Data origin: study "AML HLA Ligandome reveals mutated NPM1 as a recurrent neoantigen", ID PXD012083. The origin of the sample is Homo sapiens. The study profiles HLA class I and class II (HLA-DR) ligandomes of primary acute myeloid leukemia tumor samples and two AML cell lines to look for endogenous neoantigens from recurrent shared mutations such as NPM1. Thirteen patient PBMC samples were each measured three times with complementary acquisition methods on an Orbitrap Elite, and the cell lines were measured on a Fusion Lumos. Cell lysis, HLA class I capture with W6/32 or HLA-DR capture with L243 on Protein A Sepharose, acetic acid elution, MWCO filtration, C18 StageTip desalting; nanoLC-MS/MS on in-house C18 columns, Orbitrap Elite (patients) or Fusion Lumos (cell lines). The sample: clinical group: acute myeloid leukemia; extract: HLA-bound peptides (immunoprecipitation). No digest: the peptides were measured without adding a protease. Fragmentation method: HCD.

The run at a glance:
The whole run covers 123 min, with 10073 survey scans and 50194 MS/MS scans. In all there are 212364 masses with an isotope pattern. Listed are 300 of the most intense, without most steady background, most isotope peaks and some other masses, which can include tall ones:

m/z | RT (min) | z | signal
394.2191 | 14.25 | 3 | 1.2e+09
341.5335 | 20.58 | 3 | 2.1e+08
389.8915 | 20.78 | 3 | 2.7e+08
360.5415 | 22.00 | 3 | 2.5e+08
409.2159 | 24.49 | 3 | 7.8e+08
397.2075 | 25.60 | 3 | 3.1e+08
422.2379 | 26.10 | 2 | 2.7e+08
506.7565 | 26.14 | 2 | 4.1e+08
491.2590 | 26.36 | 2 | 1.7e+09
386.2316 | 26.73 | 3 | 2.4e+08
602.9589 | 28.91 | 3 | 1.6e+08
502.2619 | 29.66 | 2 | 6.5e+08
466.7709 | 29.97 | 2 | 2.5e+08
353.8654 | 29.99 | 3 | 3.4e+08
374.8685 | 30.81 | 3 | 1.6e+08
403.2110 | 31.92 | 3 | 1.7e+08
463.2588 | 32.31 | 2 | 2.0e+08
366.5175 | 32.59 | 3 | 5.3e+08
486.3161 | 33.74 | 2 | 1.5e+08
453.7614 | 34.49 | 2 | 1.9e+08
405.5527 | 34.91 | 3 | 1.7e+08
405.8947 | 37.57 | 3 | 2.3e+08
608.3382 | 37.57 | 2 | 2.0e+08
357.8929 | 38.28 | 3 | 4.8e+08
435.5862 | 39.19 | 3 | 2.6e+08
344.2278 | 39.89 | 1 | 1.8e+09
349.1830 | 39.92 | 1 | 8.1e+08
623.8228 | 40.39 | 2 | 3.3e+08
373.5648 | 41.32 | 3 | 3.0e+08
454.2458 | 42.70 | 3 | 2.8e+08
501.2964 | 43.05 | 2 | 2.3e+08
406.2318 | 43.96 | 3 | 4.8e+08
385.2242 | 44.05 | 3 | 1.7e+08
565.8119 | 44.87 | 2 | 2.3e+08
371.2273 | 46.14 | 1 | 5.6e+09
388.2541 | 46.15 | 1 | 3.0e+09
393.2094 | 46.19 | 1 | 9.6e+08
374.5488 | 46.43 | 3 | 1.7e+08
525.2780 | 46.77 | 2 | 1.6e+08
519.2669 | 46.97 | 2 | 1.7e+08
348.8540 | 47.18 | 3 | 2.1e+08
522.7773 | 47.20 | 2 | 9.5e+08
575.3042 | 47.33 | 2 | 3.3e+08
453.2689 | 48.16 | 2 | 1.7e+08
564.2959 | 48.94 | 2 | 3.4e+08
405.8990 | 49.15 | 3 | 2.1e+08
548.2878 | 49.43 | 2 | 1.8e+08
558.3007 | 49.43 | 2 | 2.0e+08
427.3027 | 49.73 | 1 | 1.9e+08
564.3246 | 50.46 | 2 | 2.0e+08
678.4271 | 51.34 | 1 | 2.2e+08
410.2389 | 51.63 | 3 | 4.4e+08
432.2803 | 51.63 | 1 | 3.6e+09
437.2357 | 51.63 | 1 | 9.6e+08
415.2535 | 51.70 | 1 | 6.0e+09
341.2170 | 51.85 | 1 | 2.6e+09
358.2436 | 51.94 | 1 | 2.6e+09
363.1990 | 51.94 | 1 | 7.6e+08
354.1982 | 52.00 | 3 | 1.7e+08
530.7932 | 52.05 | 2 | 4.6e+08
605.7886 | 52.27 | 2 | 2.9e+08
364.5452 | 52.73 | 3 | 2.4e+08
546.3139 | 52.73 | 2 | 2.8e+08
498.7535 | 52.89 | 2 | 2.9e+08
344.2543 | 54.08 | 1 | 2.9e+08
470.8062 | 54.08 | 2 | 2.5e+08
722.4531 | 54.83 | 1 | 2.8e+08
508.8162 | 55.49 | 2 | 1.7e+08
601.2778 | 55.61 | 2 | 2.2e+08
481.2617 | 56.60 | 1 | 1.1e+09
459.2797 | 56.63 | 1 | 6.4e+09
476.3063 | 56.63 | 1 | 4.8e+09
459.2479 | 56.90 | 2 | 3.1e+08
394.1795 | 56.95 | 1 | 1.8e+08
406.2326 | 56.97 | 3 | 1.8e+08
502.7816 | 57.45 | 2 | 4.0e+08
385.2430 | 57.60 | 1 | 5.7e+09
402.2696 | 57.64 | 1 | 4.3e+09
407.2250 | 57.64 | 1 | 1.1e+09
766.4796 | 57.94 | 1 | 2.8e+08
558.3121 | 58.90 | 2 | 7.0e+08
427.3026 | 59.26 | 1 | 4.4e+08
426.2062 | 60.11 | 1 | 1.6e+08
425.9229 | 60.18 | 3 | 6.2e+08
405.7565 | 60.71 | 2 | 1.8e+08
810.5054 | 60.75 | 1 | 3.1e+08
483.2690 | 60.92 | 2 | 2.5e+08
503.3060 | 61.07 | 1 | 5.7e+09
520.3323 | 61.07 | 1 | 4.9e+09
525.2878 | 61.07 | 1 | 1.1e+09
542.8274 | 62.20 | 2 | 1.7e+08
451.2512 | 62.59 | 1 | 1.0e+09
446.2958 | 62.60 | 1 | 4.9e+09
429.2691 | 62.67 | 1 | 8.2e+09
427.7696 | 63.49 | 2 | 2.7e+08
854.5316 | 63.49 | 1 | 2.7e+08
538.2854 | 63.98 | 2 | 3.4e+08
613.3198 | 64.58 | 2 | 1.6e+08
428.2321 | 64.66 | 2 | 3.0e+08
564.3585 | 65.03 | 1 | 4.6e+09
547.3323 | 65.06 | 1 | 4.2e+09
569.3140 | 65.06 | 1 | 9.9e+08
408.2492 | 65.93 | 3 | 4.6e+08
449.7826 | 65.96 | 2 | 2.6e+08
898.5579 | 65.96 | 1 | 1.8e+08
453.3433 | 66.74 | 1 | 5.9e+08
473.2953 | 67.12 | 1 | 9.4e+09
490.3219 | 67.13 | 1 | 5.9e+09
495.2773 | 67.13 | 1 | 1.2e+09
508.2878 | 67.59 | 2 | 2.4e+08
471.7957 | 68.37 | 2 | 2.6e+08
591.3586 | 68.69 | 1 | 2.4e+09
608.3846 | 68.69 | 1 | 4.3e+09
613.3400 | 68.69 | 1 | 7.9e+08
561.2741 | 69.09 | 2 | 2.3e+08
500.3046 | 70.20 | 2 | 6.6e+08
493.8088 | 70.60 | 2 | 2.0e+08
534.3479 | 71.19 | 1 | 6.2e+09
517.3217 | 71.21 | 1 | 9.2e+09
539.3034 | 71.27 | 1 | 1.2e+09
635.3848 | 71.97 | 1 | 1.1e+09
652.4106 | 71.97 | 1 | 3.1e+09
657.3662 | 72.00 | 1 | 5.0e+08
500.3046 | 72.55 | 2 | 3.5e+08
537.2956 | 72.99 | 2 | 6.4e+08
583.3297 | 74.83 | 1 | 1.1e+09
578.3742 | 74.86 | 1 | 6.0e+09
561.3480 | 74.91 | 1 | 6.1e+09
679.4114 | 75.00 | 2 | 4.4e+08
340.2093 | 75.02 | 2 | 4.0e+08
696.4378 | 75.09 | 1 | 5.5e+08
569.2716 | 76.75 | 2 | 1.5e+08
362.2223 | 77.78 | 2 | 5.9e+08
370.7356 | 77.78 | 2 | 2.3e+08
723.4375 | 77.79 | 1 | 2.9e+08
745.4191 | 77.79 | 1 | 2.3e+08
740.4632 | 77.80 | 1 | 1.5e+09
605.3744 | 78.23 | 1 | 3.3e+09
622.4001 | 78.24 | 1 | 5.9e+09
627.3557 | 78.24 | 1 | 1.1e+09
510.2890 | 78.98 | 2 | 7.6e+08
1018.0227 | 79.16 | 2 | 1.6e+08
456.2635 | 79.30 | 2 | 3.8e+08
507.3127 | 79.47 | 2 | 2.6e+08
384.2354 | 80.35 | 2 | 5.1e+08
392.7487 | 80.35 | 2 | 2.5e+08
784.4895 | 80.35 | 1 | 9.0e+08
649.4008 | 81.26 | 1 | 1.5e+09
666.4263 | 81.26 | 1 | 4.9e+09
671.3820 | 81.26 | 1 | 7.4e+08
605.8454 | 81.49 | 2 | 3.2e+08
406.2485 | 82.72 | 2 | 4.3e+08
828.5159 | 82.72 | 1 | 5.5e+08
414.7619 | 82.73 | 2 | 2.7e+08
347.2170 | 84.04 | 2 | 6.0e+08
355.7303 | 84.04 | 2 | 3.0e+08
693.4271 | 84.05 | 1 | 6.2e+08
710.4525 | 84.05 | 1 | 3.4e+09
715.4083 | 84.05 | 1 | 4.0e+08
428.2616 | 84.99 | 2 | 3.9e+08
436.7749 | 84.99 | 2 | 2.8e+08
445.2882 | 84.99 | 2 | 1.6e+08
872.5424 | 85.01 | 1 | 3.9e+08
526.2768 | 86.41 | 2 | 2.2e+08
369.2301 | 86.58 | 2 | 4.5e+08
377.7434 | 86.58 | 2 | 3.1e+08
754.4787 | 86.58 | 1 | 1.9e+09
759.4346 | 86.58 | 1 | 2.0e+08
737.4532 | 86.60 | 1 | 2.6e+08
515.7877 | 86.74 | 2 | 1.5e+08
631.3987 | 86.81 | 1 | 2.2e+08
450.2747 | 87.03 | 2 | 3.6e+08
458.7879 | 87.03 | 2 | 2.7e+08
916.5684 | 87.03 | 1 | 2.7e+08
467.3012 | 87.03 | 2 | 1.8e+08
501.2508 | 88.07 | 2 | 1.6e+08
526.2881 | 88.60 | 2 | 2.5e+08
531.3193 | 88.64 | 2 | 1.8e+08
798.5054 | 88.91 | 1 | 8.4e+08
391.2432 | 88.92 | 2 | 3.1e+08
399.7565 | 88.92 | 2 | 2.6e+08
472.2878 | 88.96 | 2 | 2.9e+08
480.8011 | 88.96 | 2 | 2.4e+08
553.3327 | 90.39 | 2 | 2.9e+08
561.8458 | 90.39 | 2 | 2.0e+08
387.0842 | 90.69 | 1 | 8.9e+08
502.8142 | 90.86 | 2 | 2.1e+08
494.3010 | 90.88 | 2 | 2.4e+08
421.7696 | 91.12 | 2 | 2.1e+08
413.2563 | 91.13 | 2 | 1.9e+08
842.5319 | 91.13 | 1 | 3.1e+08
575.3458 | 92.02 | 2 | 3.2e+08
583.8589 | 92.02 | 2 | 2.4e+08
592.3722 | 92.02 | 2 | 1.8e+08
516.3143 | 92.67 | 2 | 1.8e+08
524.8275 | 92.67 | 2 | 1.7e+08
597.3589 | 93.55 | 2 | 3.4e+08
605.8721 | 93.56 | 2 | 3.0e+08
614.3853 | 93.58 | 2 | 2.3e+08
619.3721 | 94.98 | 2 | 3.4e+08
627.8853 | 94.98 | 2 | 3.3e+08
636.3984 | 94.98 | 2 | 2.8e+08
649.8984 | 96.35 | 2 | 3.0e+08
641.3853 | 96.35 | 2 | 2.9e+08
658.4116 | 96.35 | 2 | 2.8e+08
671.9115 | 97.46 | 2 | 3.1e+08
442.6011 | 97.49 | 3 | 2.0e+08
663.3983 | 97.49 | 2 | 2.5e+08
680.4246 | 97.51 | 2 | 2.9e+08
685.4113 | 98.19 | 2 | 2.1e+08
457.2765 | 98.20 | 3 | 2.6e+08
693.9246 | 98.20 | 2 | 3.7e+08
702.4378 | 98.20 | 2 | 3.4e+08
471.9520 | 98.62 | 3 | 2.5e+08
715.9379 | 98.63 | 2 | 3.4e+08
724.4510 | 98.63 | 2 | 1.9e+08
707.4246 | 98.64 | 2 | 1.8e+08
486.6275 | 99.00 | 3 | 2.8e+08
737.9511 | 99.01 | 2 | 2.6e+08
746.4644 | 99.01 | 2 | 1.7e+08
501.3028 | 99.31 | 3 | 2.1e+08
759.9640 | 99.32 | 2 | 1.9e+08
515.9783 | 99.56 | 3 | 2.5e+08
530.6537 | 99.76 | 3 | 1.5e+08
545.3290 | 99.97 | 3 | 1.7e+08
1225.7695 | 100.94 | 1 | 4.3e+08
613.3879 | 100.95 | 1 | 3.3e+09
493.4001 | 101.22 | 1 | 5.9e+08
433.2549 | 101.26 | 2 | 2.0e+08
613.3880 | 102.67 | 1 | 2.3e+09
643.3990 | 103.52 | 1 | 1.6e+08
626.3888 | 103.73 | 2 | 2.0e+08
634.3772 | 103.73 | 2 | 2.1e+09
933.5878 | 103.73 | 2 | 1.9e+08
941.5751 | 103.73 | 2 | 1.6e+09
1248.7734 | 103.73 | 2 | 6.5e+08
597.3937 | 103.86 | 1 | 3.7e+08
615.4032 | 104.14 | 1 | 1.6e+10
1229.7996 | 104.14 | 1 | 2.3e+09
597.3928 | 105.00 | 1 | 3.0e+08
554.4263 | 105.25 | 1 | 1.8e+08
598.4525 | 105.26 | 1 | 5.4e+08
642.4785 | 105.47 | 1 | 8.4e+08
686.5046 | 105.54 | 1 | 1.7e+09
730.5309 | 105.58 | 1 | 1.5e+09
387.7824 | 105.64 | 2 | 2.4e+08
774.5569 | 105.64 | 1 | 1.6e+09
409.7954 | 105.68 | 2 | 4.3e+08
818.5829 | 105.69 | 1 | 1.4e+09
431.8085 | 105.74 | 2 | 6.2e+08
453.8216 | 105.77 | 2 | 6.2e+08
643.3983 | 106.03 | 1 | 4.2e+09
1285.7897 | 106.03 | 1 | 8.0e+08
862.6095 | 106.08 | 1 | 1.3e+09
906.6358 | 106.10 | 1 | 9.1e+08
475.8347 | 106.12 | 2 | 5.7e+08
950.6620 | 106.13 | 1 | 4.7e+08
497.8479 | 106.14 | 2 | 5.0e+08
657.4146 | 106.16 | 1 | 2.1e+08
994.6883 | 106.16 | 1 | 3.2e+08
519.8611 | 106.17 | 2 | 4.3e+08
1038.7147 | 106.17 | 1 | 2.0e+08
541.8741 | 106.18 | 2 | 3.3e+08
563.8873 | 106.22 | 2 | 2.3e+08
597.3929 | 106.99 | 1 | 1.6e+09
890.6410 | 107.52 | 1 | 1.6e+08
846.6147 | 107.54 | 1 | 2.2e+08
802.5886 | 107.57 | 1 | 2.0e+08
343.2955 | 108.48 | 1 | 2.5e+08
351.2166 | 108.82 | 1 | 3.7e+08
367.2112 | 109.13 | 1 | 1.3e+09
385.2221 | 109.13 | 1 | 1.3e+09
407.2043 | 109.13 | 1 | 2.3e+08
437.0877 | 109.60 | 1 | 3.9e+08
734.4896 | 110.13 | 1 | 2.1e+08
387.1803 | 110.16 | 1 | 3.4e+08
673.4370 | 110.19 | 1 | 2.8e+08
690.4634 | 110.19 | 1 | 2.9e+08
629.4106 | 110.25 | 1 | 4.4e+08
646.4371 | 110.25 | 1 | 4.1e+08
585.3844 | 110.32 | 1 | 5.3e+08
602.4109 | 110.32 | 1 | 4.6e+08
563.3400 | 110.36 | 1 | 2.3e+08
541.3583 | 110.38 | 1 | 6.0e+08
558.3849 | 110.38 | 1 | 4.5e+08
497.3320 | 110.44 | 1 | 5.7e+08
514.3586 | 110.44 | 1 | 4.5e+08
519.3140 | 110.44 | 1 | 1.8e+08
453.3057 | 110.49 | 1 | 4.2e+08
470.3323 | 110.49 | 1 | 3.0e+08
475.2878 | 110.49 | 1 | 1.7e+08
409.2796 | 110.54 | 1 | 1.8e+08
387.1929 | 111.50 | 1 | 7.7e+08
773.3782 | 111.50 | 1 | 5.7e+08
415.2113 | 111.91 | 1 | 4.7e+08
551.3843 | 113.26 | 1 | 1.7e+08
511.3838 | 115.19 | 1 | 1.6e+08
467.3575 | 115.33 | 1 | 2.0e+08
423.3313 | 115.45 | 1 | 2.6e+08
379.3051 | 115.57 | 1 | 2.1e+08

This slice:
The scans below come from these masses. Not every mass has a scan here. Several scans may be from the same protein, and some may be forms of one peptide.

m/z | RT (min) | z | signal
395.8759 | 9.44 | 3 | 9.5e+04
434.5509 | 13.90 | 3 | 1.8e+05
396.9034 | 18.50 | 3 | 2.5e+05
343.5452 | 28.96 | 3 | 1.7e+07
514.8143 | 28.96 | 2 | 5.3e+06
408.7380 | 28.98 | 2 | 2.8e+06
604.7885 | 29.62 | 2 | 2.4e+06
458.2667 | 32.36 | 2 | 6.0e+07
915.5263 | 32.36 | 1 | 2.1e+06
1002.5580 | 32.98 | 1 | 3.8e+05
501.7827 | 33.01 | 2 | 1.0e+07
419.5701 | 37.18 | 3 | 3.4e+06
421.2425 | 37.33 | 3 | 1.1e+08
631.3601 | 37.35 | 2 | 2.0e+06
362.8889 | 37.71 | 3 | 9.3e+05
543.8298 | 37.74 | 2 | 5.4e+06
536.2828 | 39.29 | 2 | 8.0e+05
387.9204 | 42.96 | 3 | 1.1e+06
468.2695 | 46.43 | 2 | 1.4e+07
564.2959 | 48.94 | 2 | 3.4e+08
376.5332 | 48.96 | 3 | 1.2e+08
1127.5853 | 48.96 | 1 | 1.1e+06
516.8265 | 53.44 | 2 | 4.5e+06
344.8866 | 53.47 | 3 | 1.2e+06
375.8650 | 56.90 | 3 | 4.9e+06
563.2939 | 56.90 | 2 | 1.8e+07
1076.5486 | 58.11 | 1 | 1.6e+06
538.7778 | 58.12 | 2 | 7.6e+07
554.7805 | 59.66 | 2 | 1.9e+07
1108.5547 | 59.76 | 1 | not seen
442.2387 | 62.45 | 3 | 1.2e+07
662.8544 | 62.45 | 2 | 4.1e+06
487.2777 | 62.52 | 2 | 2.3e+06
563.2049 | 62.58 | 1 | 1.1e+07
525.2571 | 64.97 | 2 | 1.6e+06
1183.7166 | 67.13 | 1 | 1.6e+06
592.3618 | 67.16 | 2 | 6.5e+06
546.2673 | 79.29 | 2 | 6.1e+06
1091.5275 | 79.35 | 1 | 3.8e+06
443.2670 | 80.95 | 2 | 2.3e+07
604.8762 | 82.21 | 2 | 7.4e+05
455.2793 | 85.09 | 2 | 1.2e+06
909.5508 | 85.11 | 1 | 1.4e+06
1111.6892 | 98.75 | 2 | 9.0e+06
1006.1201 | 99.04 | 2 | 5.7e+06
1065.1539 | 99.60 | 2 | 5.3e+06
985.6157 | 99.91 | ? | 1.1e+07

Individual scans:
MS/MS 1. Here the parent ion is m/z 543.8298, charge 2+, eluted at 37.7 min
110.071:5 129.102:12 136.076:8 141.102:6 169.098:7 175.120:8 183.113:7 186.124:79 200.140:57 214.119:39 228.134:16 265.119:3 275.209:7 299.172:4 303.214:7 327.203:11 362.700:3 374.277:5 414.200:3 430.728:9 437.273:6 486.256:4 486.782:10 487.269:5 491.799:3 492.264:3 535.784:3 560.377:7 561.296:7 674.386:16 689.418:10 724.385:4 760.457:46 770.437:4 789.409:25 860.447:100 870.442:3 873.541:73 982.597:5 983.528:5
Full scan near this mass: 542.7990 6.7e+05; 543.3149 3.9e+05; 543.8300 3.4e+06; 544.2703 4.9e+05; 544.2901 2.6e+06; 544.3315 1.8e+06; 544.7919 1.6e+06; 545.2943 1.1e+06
Sequence: NVIAESVVKK, probability 0.99
Protein: Polyphosphoinositide phosphatase (FIG4, Q92562)
Marked peaks:
y1-H2O	129.102
a2	186.124
b2	214.119
y2	275.209
b3	327.203
y3	374.277
y8++	437.273
y5	560.377
y6	689.418
y7	760.457
y8	873.541
Probably mixed in: NIADIEEKR/2 at m/z 544.29, with y1 175.120, b2 228.134, b3 299.172, y2 303.214, b4 414.200, y4 561.296, y5 674.386, y6 789.409, y7 860.447

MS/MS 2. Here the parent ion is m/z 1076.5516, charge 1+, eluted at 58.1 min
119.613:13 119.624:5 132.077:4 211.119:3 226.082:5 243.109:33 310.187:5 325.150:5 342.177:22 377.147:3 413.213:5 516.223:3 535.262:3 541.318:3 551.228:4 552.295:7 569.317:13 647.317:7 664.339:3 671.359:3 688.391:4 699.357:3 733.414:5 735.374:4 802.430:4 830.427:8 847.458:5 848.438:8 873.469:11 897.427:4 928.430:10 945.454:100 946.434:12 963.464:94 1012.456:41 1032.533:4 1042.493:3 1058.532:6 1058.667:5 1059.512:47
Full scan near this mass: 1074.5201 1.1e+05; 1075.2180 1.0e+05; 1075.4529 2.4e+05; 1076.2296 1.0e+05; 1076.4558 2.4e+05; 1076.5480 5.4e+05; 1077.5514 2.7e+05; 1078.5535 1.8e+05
Sequence: NQVARFNDL, probability 0.99
Protein: Runt-related transcription factor 1 (RUNX1, Q01196) (or a close relative)
Marked peaks:
b2	243.109
b3	342.177
internal FND	377.147
b4	413.213
a5	541.318
b5	569.317
y5-NH3	647.317
y5	664.339
b6-NH3	699.357
y6	735.374
a7	802.430
b7	830.427
b8-NH3	928.430
b8	945.454
precursor-H2O	1058.532

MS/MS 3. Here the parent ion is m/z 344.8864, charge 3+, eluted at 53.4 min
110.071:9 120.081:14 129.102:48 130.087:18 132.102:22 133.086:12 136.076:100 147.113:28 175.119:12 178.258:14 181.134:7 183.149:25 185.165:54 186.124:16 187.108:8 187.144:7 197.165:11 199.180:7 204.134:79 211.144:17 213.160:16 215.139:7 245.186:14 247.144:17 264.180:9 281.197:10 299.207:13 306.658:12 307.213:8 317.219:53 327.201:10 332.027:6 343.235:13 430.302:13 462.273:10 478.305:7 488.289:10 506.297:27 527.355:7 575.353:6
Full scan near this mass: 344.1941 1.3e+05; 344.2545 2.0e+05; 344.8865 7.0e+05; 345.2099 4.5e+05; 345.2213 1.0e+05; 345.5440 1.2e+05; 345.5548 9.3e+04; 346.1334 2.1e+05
Sequence: KTLYPIIGK, probability 0.99
Protein: ATP-binding cassette sub-family D member 2 (ABCD2, Q9UBJ2)
Marked peaks:
y1-H2O	129.102
y1-NH3	130.087
imm(Y)	136.076
y1	147.113
internal PI-CO	183.149
y2-H2O	186.124
y2-NH3	187.108
internal TL-CO	187.144
y2	204.134
internal PI	211.144
internal TL	215.139
y5++	264.180
y3-H2O	299.207
y3	317.219
b3	343.235
y4	430.302
a4	478.305
b4-H2O	488.289
b4	506.297
y5	527.355

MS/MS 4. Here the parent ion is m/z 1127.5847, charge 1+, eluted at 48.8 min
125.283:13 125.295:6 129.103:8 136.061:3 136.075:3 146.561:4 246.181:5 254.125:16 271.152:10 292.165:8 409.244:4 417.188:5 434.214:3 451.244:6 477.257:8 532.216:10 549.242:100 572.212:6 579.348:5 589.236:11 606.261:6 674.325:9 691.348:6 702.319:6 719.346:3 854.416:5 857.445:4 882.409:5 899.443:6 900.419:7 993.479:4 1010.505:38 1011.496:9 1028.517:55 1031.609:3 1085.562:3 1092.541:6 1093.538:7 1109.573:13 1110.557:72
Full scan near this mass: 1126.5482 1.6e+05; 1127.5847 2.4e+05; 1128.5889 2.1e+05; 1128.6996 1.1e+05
Sequence: NRYDGIYKV, probability 0.99
Protein: E3 ubiquitin-protein ligase UHRF1 (UHRF1, Q96T88) (or a close relative)
Marked peaks:
imm(Y)	136.075
y2	246.181
b2	271.152
internal YK	292.165
y3	409.244
b3	434.214
b4-NH3	532.216
b4	549.242
y5	579.348
b5-NH3	589.236
b5	606.261
a6	691.348
b6-NH3	702.319
b6	719.346
a7	854.416
y7	857.445
b7	882.409
b8-NH3	993.479
b8	1010.505
precursor-H2O	1109.573
precursor-NH3	1110.557

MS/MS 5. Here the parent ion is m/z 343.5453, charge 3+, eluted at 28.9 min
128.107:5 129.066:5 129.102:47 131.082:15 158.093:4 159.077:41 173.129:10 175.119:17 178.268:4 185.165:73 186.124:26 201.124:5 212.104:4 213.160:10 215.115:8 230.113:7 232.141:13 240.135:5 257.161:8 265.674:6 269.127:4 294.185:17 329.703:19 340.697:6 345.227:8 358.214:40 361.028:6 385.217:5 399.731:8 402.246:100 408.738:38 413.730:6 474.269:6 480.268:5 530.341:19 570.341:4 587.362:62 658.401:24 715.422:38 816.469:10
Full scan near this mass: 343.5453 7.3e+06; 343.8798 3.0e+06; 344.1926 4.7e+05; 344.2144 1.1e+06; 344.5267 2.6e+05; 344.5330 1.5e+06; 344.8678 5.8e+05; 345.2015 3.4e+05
Sequence: LVTGAGKGIGR, probability 0.99
Protein: L-xylulose reductase (DCXR, Q7Z4W1)
Marked peaks:
internal GA	129.066
internal TG-CO	131.082
y1-NH3	158.093
internal TG	159.077
internal VT-CO	173.129
y1	175.119
a2	185.165
internal GK	186.124
internal VT	201.124
internal TGA-H2O	212.104
b2	213.160
y2-NH3	215.115
internal TGA	230.113
y2	232.141
y5-NH3++	257.161
y5++	265.674
y6++	294.185
y7++	329.703
y3	345.227
y8++	358.214
y4-NH3	385.217
y9-H2O++	399.731
y4	402.246
y9++	408.738
y5	530.341
y6-NH3	570.341
y6	587.362
y7	658.401
y8	715.422
y9	816.469

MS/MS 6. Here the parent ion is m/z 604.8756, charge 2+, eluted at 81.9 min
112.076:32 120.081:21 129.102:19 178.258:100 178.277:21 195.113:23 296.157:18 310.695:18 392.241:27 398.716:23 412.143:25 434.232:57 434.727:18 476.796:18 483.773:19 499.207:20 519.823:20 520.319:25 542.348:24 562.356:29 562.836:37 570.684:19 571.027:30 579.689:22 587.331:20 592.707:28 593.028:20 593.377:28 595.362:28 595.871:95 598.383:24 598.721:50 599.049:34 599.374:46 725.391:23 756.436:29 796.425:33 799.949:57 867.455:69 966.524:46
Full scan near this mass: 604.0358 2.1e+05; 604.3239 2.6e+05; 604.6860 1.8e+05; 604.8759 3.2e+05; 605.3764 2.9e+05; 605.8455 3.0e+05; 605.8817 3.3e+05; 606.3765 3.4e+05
Sequence: no peptide assigned

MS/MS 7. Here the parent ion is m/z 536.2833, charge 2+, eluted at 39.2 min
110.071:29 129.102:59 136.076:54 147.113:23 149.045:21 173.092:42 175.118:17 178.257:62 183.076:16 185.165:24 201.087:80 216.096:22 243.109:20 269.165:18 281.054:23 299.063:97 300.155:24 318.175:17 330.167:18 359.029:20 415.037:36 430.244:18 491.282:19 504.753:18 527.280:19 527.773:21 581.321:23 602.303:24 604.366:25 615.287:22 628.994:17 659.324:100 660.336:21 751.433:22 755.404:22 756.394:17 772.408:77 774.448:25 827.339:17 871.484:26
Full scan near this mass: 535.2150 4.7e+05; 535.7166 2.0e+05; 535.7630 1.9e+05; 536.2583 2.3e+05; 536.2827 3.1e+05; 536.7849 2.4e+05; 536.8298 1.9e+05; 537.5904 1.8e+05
Sequence: EAVIGHFNGK, probability 0.99
Protein: RNA-binding motif, single-stranded-interacting protein 1 (RBMS1, P29558)
Marked peaks:
imm(H)	110.071
y1-H2O	129.102
y1	147.113
a2	173.092
b2-H2O	183.076
b2	201.087
b3	300.155
y3	318.175
y6++	330.167
precursor-H2O++	527.280
precursor-NH3++	527.773
y5	602.303
y6	659.324
y7	772.408
y8	871.484

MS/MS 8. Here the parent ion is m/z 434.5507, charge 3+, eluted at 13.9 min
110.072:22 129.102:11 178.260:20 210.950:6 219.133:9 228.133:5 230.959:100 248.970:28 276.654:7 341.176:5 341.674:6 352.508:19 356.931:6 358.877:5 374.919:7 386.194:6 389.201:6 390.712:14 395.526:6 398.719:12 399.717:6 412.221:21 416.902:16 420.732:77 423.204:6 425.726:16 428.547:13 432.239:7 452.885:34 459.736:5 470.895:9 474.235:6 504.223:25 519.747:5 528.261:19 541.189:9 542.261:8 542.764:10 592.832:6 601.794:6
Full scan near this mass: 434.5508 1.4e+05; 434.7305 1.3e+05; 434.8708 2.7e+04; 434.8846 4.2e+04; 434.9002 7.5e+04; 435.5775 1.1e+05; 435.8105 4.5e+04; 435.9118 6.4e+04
Sequence: RTMDGRQTHTV, probability 0.90
Protein: E3 ubiquitin-protein ligase UHRF1 (UHRF1, Q96T88)
Marked peaks:
imm(H)	110.072
y2	219.133
b3	389.201
y7-H2O++	390.712
y7++	399.717
b7++	423.204
precursor-H2O+++	428.547
b4	504.223
b9++	542.261
b9++ M+1	542.764

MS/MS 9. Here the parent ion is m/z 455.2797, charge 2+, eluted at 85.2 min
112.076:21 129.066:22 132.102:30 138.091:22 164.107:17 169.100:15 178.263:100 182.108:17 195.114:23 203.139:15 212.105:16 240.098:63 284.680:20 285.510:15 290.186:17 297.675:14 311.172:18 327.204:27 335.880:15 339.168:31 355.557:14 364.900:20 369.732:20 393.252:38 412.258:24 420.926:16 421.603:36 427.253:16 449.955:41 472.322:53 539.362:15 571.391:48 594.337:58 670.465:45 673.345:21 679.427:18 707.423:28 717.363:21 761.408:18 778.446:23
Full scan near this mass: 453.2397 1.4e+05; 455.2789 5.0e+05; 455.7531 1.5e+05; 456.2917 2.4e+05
Sequence: [Gln->pyro-Glu]-QQVVRIAL, probability 0.99
Protein: Tumor protein p63-regulated gene 1-like protein (TPRG1L, Q5T0D9)
Marked peaks:
y1	132.102
y2	203.139
a2	212.105
b2	240.098
b5++	297.675
a3	311.172
internal QVV	327.204
b3	339.168
y4	472.322
y5	571.391
b5	594.337
y6	670.465
a6	679.427
b6	707.423
b7	778.446

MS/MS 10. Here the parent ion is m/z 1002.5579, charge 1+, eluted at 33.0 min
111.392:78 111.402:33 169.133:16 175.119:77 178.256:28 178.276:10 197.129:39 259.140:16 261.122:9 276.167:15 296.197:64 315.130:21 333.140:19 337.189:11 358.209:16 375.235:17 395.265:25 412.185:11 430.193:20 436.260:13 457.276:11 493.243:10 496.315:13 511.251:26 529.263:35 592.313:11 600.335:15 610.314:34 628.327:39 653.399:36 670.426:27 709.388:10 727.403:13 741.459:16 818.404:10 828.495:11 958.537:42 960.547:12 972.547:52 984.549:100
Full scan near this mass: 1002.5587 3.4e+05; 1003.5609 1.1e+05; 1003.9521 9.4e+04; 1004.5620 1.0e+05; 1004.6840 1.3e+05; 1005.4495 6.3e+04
Sequence: SSSAPVVVTR, probability 0.99
Protein: Forkhead box protein K1 (FOXK1, P85037)
Marked peaks:
internal PV-CO	169.133
y1	175.119
internal PV	197.129
y2	276.167
internal PVV	296.197
b4	333.140
y3	375.235
internal PVVV	395.265
b5-H2O	412.185
b5	430.193
internal PVVVT	496.315
b6-H2O	511.251
b6	529.263
a7	600.335
b7-H2O	610.314
b7	628.327
y6-NH3	653.399
y6	670.426
b8-H2O	709.388
b8	727.403
y7	741.459
y8	828.495
precursor-H2O	984.549

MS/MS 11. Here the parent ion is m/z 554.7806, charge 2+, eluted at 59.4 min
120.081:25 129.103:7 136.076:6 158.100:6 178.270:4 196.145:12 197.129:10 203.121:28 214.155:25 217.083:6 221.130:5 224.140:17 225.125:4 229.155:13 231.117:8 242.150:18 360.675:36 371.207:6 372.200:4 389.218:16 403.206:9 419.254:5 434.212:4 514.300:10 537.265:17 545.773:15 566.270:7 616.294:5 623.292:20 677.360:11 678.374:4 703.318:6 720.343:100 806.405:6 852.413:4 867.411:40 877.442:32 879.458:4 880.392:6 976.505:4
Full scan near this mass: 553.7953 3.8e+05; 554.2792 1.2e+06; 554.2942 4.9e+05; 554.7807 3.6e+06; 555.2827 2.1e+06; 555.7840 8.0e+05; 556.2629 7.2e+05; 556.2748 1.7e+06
Sequence: QLFPGYGNGR, probability 0.99
Protein: E3 ubiquitin-protein ligase UHRF1 (UHRF1, Q96T88)
Marked peaks:
imm(F)	120.081
imm(Y)	136.076
a2	214.155
b2-H2O	224.140
b2-NH3	225.125
b2	242.150
y7++	360.675
b3-H2O	371.207
b3	389.218
y4	403.206
y8++	434.212
precursor-H2O++	545.773
y5	566.270
y6	623.292
y7-NH3	703.318
y7	720.343
y8	867.411

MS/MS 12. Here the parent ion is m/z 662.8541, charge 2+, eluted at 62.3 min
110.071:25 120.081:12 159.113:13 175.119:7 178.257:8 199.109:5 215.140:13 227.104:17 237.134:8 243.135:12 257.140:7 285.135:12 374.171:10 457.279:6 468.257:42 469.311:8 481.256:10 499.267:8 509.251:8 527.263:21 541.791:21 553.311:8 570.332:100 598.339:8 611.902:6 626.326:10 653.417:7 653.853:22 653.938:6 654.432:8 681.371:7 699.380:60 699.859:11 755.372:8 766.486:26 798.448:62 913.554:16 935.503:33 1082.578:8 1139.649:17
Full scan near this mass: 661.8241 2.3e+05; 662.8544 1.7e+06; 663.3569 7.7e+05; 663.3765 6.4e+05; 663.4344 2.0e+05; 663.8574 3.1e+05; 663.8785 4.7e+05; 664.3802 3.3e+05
Sequence: ELFHVEPGLQR, probability 0.99
Protein: E3 ubiquitin-protein ligase UHRF1 (UHRF1, Q96T88)
Marked peaks:
imm(H)	110.071
imm(F)	120.081
y1	175.119
internal EP-CO	199.109
a2	215.140
internal EP	227.104
internal HV	237.134
b2	243.135
internal FH-CO	257.140
internal FH	285.135
y8++	468.257
a4	499.267
b4-H2O	509.251
b4	527.263
y9++	541.791
y5-NH3	553.311
y5	570.332
y10++	598.339
b5	626.326
precursor-H2O++	653.853
y6-H2O	681.371
y6	699.380
b6	755.372
y7	798.448
y8	935.503
y9	1082.578

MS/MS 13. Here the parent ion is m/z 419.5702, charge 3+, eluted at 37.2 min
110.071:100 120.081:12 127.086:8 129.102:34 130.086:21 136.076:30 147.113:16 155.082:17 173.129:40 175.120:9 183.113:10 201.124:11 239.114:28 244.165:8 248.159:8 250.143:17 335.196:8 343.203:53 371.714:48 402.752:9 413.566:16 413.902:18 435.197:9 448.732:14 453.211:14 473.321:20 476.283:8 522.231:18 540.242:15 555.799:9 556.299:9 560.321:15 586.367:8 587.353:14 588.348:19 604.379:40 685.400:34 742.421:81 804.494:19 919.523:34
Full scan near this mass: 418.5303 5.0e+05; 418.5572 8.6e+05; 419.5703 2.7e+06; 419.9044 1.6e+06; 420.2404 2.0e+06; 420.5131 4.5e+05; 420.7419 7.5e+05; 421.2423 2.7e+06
Sequence: HTVDSLSRLTK, probability 0.99
Protein: E3 ubiquitin-protein ligase UHRF1 (UHRF1, Q96T88)
Marked peaks:
imm(H)	110.071
y1-H2O	129.102
y1-NH3	130.086
y1	147.113
internal TV-CO	173.129
internal TV-H2O	183.113
internal TV	201.124
b2	239.114
y2	248.159
y7++	402.752
precursor-H2O+++	413.566
precursor-H2O+++ M+1	413.902
b4-H2O	435.197
b8++	448.732
b4	453.211
b5-H2O	522.231
b5	540.242
b10++	555.799
b10++ M+1	556.299
y10++	560.321
y5-H2O	586.367
y5-NH3	587.353
y5	604.379
y7	804.494
y8	919.523

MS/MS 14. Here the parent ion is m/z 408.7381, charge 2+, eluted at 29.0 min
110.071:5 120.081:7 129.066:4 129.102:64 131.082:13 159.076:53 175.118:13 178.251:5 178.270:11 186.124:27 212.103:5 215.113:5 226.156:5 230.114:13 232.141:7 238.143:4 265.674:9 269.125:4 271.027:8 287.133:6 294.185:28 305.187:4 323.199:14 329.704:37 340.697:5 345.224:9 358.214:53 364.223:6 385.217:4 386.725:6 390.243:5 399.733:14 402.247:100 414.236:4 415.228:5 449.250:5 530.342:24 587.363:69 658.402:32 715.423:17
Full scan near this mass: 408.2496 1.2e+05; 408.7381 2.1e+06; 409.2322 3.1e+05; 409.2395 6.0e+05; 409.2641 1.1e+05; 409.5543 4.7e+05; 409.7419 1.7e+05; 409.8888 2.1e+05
Against scan 5, the neutral mass is about 212.15 Da lighter. Shared peaks include that scan's y5, y5++, y6, y6++, y7, y7++, y8 and y8++.
Sequence: TGAGKGIGR, probability 0.99
Protein: L-xylulose reductase (DCXR, Q7Z4W1)
Marked peaks:
internal GA	129.066
a2	131.082
b2	159.076
y1	175.118
internal GK	186.124
b3-H2O	212.103
y2-NH3	215.113
b3	230.114
y2	232.141
y5++	265.674
b4-H2O	269.125
b4	287.133
y6++	294.185
y7++	329.704
y3	345.224
y8++	358.214
y4-NH3	385.217
precursor-H2O++	399.733
y4	402.247
b5	415.228
y5	530.342
y6	587.363
y7	658.402
y8	715.423

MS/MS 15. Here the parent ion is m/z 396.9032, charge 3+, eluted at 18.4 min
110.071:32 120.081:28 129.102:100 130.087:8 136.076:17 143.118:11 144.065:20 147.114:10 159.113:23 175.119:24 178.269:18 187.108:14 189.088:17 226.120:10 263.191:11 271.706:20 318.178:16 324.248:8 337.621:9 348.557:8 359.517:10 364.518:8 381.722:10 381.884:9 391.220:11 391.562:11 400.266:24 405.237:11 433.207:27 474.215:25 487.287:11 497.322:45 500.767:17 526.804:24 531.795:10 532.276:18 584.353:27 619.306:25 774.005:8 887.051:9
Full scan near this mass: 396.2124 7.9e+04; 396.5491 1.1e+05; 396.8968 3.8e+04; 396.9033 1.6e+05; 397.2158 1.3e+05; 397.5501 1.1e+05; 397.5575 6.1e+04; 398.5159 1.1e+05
Sequence: KVKTISVDGNK, probability 0.90
Protein: Ras-related protein Rab-18 (RAB18, Q9NP72)
Marked peaks:
y1-H2O	129.102
y1-NH3	130.087
y1	147.114
y3	318.178
y4	433.207
y5	532.276
y6	619.306

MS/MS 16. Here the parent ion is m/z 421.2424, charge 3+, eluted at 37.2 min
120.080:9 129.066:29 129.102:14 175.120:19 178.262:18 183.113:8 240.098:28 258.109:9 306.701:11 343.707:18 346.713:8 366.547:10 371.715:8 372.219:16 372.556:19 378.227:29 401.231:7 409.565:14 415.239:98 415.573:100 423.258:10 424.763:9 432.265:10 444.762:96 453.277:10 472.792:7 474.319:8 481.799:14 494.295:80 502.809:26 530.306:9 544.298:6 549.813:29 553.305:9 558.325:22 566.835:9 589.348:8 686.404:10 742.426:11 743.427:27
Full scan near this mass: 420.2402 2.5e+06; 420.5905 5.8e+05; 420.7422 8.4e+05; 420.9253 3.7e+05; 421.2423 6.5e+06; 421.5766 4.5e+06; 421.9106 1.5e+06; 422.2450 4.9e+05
Sequence: EQVGRFIRTR, probability 0.99
Protein: Protein phosphatase 1 regulatory subunit 27 (PPP1R27, Q86WC6)
Marked peaks:
imm(F)	120.080
y1	175.120
b2-H2O	240.098
b2	258.109
y5++	346.713
y9+++	378.227
precursor-H2O+++	415.239
precursor-NH3+++	415.573
y6++	424.763
y3	432.265
y7-NH3++	444.762
y7++	453.277
y8-NH3++	494.295
y8++	502.809
b9++	544.298
y9-NH3++	558.325
y9++	566.835

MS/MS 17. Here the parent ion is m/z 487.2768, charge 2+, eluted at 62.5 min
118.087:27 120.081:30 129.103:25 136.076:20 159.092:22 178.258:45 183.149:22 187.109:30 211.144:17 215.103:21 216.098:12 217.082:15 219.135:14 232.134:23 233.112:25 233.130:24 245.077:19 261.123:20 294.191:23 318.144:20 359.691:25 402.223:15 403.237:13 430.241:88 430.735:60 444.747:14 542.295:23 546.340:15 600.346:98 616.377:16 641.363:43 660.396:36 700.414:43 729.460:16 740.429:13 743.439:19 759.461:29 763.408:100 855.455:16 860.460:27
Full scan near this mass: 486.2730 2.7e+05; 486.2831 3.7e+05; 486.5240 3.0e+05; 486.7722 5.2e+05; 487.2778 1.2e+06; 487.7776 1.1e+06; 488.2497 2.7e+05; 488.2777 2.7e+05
Sequence: LPYGLPTGR, probability 0.95
Protein: BCL-6 corepressor (BCOR, Q6W2J9)
Marked peaks:
imm(Y)	136.076
a2	183.149
b2	211.144
internal PY-CO	233.130
internal PY	261.123
internal PYG	318.144
y4	430.241
y8++	430.735
y6	600.346
b6	641.363
y7	763.408
y8	860.460

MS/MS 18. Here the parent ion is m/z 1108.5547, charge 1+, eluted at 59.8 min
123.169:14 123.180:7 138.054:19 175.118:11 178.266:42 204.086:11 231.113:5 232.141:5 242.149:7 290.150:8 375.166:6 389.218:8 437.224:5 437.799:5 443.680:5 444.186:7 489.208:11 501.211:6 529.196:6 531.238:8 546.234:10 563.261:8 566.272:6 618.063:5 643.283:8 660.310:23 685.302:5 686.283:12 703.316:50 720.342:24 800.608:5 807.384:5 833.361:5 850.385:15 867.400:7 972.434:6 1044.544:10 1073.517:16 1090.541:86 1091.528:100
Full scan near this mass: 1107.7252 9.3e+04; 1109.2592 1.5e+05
Same neutral mass as scan 11, in a different charge state and at about the same time. Shared peaks include that scan's b2, b3, y5, y7 and y8.
Sequence: QLFPGYGNGR, probability 0.99
Protein: E3 ubiquitin-protein ligase UHRF1 (UHRF1, Q96T88)
Marked peaks:
y1	175.118
y2	232.141
b2	242.149
internal PGYG	375.166
b3	389.218
internal PGYGN	489.208
internal PGYGNG	546.234
y5	566.272
y7-NH3	703.316
y7	720.342
y8-NH3	850.385
y8	867.400
precursor-H2O	1090.541
precursor-NH3	1091.528

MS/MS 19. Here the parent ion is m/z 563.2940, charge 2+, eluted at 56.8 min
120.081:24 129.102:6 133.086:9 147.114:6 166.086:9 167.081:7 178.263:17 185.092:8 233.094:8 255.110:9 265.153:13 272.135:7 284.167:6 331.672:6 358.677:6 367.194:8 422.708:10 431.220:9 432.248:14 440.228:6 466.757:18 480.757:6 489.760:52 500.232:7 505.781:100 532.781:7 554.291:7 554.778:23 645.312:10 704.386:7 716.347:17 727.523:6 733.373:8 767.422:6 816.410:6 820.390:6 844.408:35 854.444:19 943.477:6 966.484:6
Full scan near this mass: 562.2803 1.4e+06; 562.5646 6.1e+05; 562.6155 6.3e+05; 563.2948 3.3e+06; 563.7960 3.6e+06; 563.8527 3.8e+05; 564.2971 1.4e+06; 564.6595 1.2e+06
Sequence: DRSFRAQVF, probability 0.99
Protein: E3 ubiquitin-protein ligase UHRF1 (UHRF1, Q96T88)
Marked peaks:
imm(F)	120.081
y1	166.086
b2-NH3	255.110
y2	265.153
b2	272.135
b5++	331.672
b6-NH3++	358.677
b6++	367.194
b7-NH3++	422.708
b7++	431.220
b8++	480.757
y8++	505.781
precursor-H2O++	554.291
precursor-NH3++	554.778
b5-NH3	645.312
b6-NH3	716.347
b6	733.373
y6	767.422
b7-NH3	844.408
y7	854.444
b8-NH3	943.477

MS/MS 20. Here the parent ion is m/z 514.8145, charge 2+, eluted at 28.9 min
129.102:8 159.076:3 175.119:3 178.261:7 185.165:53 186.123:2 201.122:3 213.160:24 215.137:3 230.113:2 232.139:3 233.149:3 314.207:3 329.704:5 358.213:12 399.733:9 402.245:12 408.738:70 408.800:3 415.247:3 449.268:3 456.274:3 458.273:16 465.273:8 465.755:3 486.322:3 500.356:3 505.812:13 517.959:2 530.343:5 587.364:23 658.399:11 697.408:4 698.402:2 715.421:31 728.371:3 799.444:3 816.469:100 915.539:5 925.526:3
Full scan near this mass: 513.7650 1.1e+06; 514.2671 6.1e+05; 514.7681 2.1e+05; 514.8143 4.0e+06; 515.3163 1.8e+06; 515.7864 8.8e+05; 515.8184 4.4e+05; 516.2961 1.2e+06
The same neutral mass as scan 5, in a different charge state and at about the same time. Recurring here: that scan's y5, y6, y7, y7++, y8, y8++, y9 and y9++.
Sequence: LVTGAGKGIGR, probability 0.99
Protein: L-xylulose reductase (DCXR, Q7Z4W1)
Marked peaks:
internal TG	159.076
y1	175.119
a2	185.165
internal GK	186.123
internal VT	201.122
b2	213.160
internal TGA	230.113
y2	232.139
b3	314.207
y7++	329.704
y8++	358.213
y9-H2O++	399.733
y4	402.245
y9++	408.738
y10-H2O++	449.268
y10++	458.273
precursor-H2O++	505.812
y5	530.343
y6	587.364
y7	658.399
y8	715.421
y9-NH3	799.444
y9	816.469
y10	915.539

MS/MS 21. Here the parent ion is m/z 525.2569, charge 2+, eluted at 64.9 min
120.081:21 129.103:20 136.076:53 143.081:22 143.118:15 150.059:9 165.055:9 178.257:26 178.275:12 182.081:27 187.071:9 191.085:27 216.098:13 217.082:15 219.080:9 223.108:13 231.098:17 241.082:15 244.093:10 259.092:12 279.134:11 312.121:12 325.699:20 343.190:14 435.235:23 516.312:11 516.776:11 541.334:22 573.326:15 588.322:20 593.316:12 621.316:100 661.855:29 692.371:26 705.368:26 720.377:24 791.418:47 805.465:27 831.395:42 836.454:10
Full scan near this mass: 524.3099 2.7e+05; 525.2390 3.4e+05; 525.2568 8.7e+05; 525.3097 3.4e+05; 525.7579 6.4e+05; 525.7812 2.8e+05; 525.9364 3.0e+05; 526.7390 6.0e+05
Sequence: EEAVWRPY, probability 0.99
Protein: Runt-related transcription factor 1 (RUNX1, Q01196)
Marked peaks:
imm(Y)	136.076
y1	182.081
a2	231.098
b2-H2O	241.082
b2	259.092
y2	279.134
b3-H2O	312.121
y3	435.235
y4	621.316
y5	720.377
y6	791.418

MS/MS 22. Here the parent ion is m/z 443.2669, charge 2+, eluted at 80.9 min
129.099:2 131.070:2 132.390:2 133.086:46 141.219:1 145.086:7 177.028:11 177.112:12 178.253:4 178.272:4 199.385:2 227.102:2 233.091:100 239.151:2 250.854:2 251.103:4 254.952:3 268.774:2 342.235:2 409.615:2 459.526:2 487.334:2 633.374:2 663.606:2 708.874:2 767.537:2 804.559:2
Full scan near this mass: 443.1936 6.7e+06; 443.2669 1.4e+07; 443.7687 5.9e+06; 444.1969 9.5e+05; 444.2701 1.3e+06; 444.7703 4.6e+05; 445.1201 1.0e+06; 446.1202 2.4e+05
Sequence: not identified

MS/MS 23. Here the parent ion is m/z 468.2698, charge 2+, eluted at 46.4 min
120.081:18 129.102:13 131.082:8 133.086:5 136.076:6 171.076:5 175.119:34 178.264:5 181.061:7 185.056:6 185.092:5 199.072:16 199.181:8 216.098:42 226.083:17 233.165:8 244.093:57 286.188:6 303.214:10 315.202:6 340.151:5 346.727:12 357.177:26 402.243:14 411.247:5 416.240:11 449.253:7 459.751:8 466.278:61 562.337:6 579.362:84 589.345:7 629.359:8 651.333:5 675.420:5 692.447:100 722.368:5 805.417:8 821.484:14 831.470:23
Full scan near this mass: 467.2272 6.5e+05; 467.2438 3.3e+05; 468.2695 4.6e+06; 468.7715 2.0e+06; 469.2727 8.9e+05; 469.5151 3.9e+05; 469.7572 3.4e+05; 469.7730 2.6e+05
Sequence: NELIYKR, probability 0.90
Marked peaks:
imm(Y)	136.076
y1	175.119
a2	216.098
b2-H2O	226.083
b2	244.093
y2-NH3	286.188
y2	303.214
b3-NH3	340.151
y5++	346.727
b3	357.177
y6-H2O++	402.243
y6++	411.247
y3-NH3	449.253
y3	466.278
y4-NH3	562.337
y4	579.362
y5-NH3	675.420
y5	692.447
y6	821.484

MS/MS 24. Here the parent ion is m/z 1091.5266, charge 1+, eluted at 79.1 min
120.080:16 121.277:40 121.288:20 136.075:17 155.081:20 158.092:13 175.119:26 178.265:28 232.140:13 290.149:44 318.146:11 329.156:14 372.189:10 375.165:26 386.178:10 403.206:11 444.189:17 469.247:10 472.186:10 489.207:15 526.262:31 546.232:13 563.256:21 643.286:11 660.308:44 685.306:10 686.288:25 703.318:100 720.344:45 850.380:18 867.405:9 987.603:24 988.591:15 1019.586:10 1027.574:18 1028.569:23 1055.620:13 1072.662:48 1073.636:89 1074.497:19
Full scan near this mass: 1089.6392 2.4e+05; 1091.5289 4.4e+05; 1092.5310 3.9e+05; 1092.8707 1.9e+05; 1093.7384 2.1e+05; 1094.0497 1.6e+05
Compared with scan 11, this peptide measures about 17.03 Da lighter. Shared peaks include scan 11's y4, y7 and y8. Shifted by that mass: scan 11's b3 to 372.189.
Sequence: [Gln->pyro-Glu]-QLFPGYGNGR, probability 0.99
Protein: E3 ubiquitin-protein ligase UHRF1 (UHRF1, Q96T88)
Marked peaks:
imm(F)	120.080
imm(Y)	136.075
y1	175.119
y2	232.140
internal PGY	318.146
b3	372.189
internal PGYG	375.165
y4	403.206
b4	469.247
internal PGYGN	489.207
b5	526.262
internal PGYGNG	546.232
y7-NH3	703.318
y7	720.344
y8-NH3	850.380
y8	867.405
precursor-NH3	1074.497

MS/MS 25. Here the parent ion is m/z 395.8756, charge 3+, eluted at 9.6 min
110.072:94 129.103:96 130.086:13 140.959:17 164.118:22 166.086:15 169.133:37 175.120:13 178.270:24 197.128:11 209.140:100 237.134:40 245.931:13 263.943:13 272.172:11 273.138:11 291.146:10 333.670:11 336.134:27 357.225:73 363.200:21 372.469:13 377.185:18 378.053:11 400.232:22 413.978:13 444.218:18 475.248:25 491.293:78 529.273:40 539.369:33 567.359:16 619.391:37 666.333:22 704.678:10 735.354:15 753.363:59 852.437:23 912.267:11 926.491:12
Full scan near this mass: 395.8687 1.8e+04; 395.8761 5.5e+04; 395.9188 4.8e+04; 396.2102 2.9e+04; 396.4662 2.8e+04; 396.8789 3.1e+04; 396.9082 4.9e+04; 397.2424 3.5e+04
Sequence: HVPVSHEQPR, probability 0.99
Protein: Solute carrier family 38 member 10 (SLC38A10, Q9HBR0)
Marked peaks:
imm(H)	110.072
internal VP-CO	169.133
y1	175.120
internal VP	197.128
a2	209.140
b2	237.134
y2	272.172
y5++	333.670
y6++	377.185
y3	400.232
y8++	475.248
y4	529.273
y5	666.333
y6-H2O	735.354
y6	753.363
y7	852.437

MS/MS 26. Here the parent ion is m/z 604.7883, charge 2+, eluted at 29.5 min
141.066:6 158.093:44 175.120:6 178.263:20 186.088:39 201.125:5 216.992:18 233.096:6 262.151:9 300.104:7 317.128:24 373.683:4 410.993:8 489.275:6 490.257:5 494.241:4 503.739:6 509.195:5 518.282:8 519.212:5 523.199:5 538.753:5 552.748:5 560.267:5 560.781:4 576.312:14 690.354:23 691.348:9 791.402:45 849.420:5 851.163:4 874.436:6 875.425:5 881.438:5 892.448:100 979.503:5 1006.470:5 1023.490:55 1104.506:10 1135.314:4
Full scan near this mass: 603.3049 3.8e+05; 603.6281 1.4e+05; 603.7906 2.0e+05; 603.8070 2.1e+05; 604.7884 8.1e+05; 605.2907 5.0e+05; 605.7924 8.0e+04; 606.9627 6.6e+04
Sequence: NAMTTNSNISR, probability 0.99
Protein: Kelch domain-containing protein 3 (KLHDC3, Q9BQ90)
Marked peaks:
a2	158.093
y1	175.120
b2	186.088
internal IS	201.125
internal MT	233.096
y2	262.151
b3-NH3	300.104
b3	317.128
y4	489.275
y9-NH3++	503.739
y5	576.312
y6	690.354
y7	791.402
y8-H2O	874.436
y8-NH3	875.425
y8	892.448
y9-NH3	1006.470
y9	1023.490

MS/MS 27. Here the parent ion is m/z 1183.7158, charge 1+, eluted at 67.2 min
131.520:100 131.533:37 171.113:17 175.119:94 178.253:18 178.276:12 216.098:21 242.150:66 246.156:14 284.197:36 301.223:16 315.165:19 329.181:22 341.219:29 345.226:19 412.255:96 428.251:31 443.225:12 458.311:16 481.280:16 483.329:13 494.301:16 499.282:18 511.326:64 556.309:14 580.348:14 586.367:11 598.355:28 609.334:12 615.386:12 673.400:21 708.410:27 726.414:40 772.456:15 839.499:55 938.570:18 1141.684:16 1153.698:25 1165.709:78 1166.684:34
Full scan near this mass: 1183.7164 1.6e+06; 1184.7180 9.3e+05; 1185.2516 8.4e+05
Sequence: AVIQVSQIVAR, probability 0.99
Protein: L-xylulose reductase (DCXR, Q7Z4W1)
Marked peaks:
b2	171.113
y1	175.119
internal SQ	216.098
internal IQ	242.150
y2	246.156
b3	284.197
internal QVS	315.165
internal SQI	329.181
internal VIQ	341.219
y3	345.226
b4	412.255
internal IQVS	428.251
internal QVSQ	443.225
y4	458.311
a5	483.329
b5-NH3	494.301
b5	511.326
b6-H2O	580.348
y5	586.367
b6	598.355
y6	673.400
b7-H2O	708.410
b7	726.414
b8	839.499
b9	938.570
precursor-H2O	1165.709
precursor-NH3	1166.684

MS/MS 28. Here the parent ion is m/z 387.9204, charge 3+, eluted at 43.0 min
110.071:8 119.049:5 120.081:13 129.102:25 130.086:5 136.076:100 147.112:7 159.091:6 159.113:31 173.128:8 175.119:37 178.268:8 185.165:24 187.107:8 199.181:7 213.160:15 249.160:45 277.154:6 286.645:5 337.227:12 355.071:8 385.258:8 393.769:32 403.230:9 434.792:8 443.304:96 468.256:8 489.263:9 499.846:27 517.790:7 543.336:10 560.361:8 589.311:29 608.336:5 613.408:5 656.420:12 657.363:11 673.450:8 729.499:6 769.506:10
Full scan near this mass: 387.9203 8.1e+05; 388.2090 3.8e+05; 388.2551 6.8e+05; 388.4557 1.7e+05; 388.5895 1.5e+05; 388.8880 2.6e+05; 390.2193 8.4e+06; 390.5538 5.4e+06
Sequence: YIVLITKRR, probability 0.99
Protein: Polyphosphoinositide phosphatase (FIG4, Q92562)
Marked peaks:
imm(Y)	136.076
y1	175.119
internal IV-CO	185.165
internal IV	213.160
a2	249.160
b2	277.154
y5++	337.227
y6-NH3++	385.258
y6++	393.769
y7-NH3++	434.792
y7++	443.304
y8++	499.846
y4-NH3	543.336
y4	560.361
y5-NH3	656.420
y5	673.450
y6-NH3	769.506

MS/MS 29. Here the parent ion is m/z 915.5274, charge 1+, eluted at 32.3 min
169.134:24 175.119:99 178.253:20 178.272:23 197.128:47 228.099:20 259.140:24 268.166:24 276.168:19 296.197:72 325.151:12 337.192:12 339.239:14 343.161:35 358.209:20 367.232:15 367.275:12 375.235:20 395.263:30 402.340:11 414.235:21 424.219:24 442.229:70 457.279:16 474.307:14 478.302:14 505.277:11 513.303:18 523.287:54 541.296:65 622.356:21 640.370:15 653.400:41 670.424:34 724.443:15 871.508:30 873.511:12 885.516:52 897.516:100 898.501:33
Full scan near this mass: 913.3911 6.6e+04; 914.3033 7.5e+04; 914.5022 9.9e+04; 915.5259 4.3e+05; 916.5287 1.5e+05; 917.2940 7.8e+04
Against scan 10, the neutral mass is about 87.03 Da lighter. Recurring here: scan 10's y1, y2, y3 and y6. Moved by the same mass: scan 10's b5 to 343.161 (b4 here), b6 to 442.229 (b5 here), b7 to 541.296 (b6 here), b8 to 640.370 (b7 here).
Sequence: SSAPVVVTR, probability 0.99
Protein: Forkhead box protein K1 (FOXK1, P85037)
Marked peaks:
internal PV-CO	169.134
y1	175.119
internal PV	197.128
internal APV	268.166
y2	276.168
internal PVV	296.197
b4-H2O	325.151
b4	343.161
internal APVV	367.232
y3	375.235
internal PVVV	395.263
a5	414.235
b5-H2O	424.219
b5	442.229
y4-NH3	457.279
y4	474.307
a6	513.303
b6-H2O	523.287
b6	541.296
b7-H2O	622.356
b7	640.370
y6-NH3	653.400
y6	670.424
y7-NH3	724.443
precursor-H2O	897.516
precursor-NH3	898.501

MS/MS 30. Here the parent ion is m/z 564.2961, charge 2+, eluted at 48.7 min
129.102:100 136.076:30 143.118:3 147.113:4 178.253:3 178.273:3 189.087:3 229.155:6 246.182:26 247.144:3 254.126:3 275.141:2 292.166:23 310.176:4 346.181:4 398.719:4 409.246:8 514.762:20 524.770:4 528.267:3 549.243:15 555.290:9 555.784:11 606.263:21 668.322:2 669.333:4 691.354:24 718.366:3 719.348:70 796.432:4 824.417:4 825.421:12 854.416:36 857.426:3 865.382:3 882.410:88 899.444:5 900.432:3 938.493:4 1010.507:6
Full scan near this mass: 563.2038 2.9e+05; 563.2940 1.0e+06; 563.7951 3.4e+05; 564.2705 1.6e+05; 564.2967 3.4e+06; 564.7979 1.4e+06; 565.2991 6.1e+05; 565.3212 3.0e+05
Same neutral mass as scan 4, in a different charge state and at about the same time. The peaks in common include scan 4's b4, b5, b6, b7, b8, y2 and y3.
Sequence: NRYDGIYKV, probability 0.99
Protein: E3 ubiquitin-protein ligase UHRF1 (UHRF1, Q96T88) (or a close relative)
Marked peaks:
imm(Y)	136.076
y2-NH3	229.155
y2	246.182
b2-NH3	254.126
internal YK	292.166
y3	409.246
b4	549.243
precursor-H2O++	555.290
precursor-NH3++	555.784
b5	606.263
a6	691.354
b6	719.348
a7	854.416
b7-NH3	865.382
b7	882.410
b8	1010.507

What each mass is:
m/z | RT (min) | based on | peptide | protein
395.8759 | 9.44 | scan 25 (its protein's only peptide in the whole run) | HVPVSHEQPR | SLC38A10 (rests on one peptide)
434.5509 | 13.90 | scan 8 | RTMDGRQTHTV | UHRF1
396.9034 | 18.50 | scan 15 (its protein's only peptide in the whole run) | KVKTISVDGNK | RAB18 (rests on one peptide)
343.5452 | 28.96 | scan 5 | LVTGAGKGIGR | DCXR
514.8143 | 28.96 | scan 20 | LVTGAGKGIGR | DCXR
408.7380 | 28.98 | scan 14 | TGAGKGIGR | DCXR
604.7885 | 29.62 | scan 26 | NAMTTNSNISR | KLHDC3
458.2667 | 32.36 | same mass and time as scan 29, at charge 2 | SSAPVVVTR | FOXK1
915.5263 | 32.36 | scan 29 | SSAPVVVTR | FOXK1
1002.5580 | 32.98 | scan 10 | SSSAPVVVTR | FOXK1
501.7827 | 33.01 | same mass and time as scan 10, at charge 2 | SSSAPVVVTR | FOXK1
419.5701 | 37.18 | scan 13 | HTVDSLSRLTK | UHRF1
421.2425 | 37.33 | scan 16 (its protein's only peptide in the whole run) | EQVGRFIRTR | PPP1R27 (rests on one peptide)
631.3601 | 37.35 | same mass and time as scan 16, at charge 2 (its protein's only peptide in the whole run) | EQVGRFIRTR | PPP1R27 (rests on one peptide)
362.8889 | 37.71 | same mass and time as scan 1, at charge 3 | NVIAESVVKK | FIG4
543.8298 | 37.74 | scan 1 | NVIAESVVKK | FIG4
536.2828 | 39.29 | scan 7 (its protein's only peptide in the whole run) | EAVIGHFNGK | RBMS1 (rests on one peptide)
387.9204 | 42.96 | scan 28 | YIVLITKRR | FIG4
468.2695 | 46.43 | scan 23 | NELIYKR | -
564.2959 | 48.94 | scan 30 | NRYDGIYKV | UHRF1 (or a close relative)
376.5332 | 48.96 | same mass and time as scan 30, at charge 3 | NRYDGIYKV | UHRF1 (or a close relative)
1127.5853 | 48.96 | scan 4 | NRYDGIYKV | UHRF1 (or a close relative)
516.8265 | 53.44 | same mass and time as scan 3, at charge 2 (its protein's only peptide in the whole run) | KTLYPIIGK | ABCD2 (rests on one peptide)
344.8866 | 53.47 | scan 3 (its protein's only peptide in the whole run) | KTLYPIIGK | ABCD2 (rests on one peptide)
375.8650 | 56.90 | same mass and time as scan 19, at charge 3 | DRSFRAQVF | UHRF1
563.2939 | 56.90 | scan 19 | DRSFRAQVF | UHRF1
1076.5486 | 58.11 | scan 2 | NQVARFNDL | RUNX1 (or a close relative)
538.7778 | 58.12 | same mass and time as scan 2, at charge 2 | NQVARFNDL | RUNX1 (or a close relative)
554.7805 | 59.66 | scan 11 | QLFPGYGNGR | UHRF1
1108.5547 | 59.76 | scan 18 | QLFPGYGNGR | UHRF1
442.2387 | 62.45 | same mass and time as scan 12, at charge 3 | ELFHVEPGLQR | UHRF1
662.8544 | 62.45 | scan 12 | ELFHVEPGLQR | UHRF1
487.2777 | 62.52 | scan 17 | LPYGLPTGR | BCOR
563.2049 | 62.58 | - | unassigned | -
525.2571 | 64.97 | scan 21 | EEAVWRPY | RUNX1
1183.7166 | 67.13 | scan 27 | AVIQVSQIVAR | DCXR
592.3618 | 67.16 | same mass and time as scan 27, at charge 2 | AVIQVSQIVAR | DCXR
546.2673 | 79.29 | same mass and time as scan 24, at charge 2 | [Gln->pyro-Glu]-QLFPGYGNGR | UHRF1
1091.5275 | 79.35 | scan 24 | [Gln->pyro-Glu]-QLFPGYGNGR | UHRF1
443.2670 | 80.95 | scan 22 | unassigned | -
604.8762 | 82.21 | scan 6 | unassigned | -
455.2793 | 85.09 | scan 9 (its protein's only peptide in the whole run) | [Gln->pyro-Glu]-QQVVRIAL | TPRG1L (rests on one peptide)
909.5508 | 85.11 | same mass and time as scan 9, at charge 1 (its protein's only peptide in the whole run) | [Gln->pyro-Glu]-QQVVRIAL | TPRG1L (rests on one peptide)
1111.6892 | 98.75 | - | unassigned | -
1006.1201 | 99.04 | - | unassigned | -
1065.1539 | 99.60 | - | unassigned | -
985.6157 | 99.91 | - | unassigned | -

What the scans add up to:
- Scans 1 and 28: 2 peptides of Polyphosphoinositide phosphatase (FIG4, Q92562). These scans cover residues 106-114 and 434-443 of its 907 residues.
- Scans 2 and 21: 2 peptides of Runt-related transcription factor 1 (RUNX1, Q01196). These scans cover residues 126-134 and 446-453 of its 453 residues. 1 of the peptides could also come from a close relative.
- Scans 4, 8, 11, 12, 13, 18, 19, 24 and 30: 6 peptides of E3 ubiquitin-protein ligase UHRF1 (UHRF1, Q96T88). These scans cover residues 6-24, 34-44, 553-561, 749-757 and 784-793 of its 793 residues. 1 of the peptides could also come from a close relative.
- Scans 5, 14, 20 and 27: 3 peptides of L-xylulose reductase (DCXR, Q7Z4W1). These scans cover residues 11-21 and 110-120 of its 244 residues.
- Scans 10 and 29: 2 peptides of Forkhead box protein K1 (FOXK1, P85037). These scans cover residues 654-663 of its 733 residues.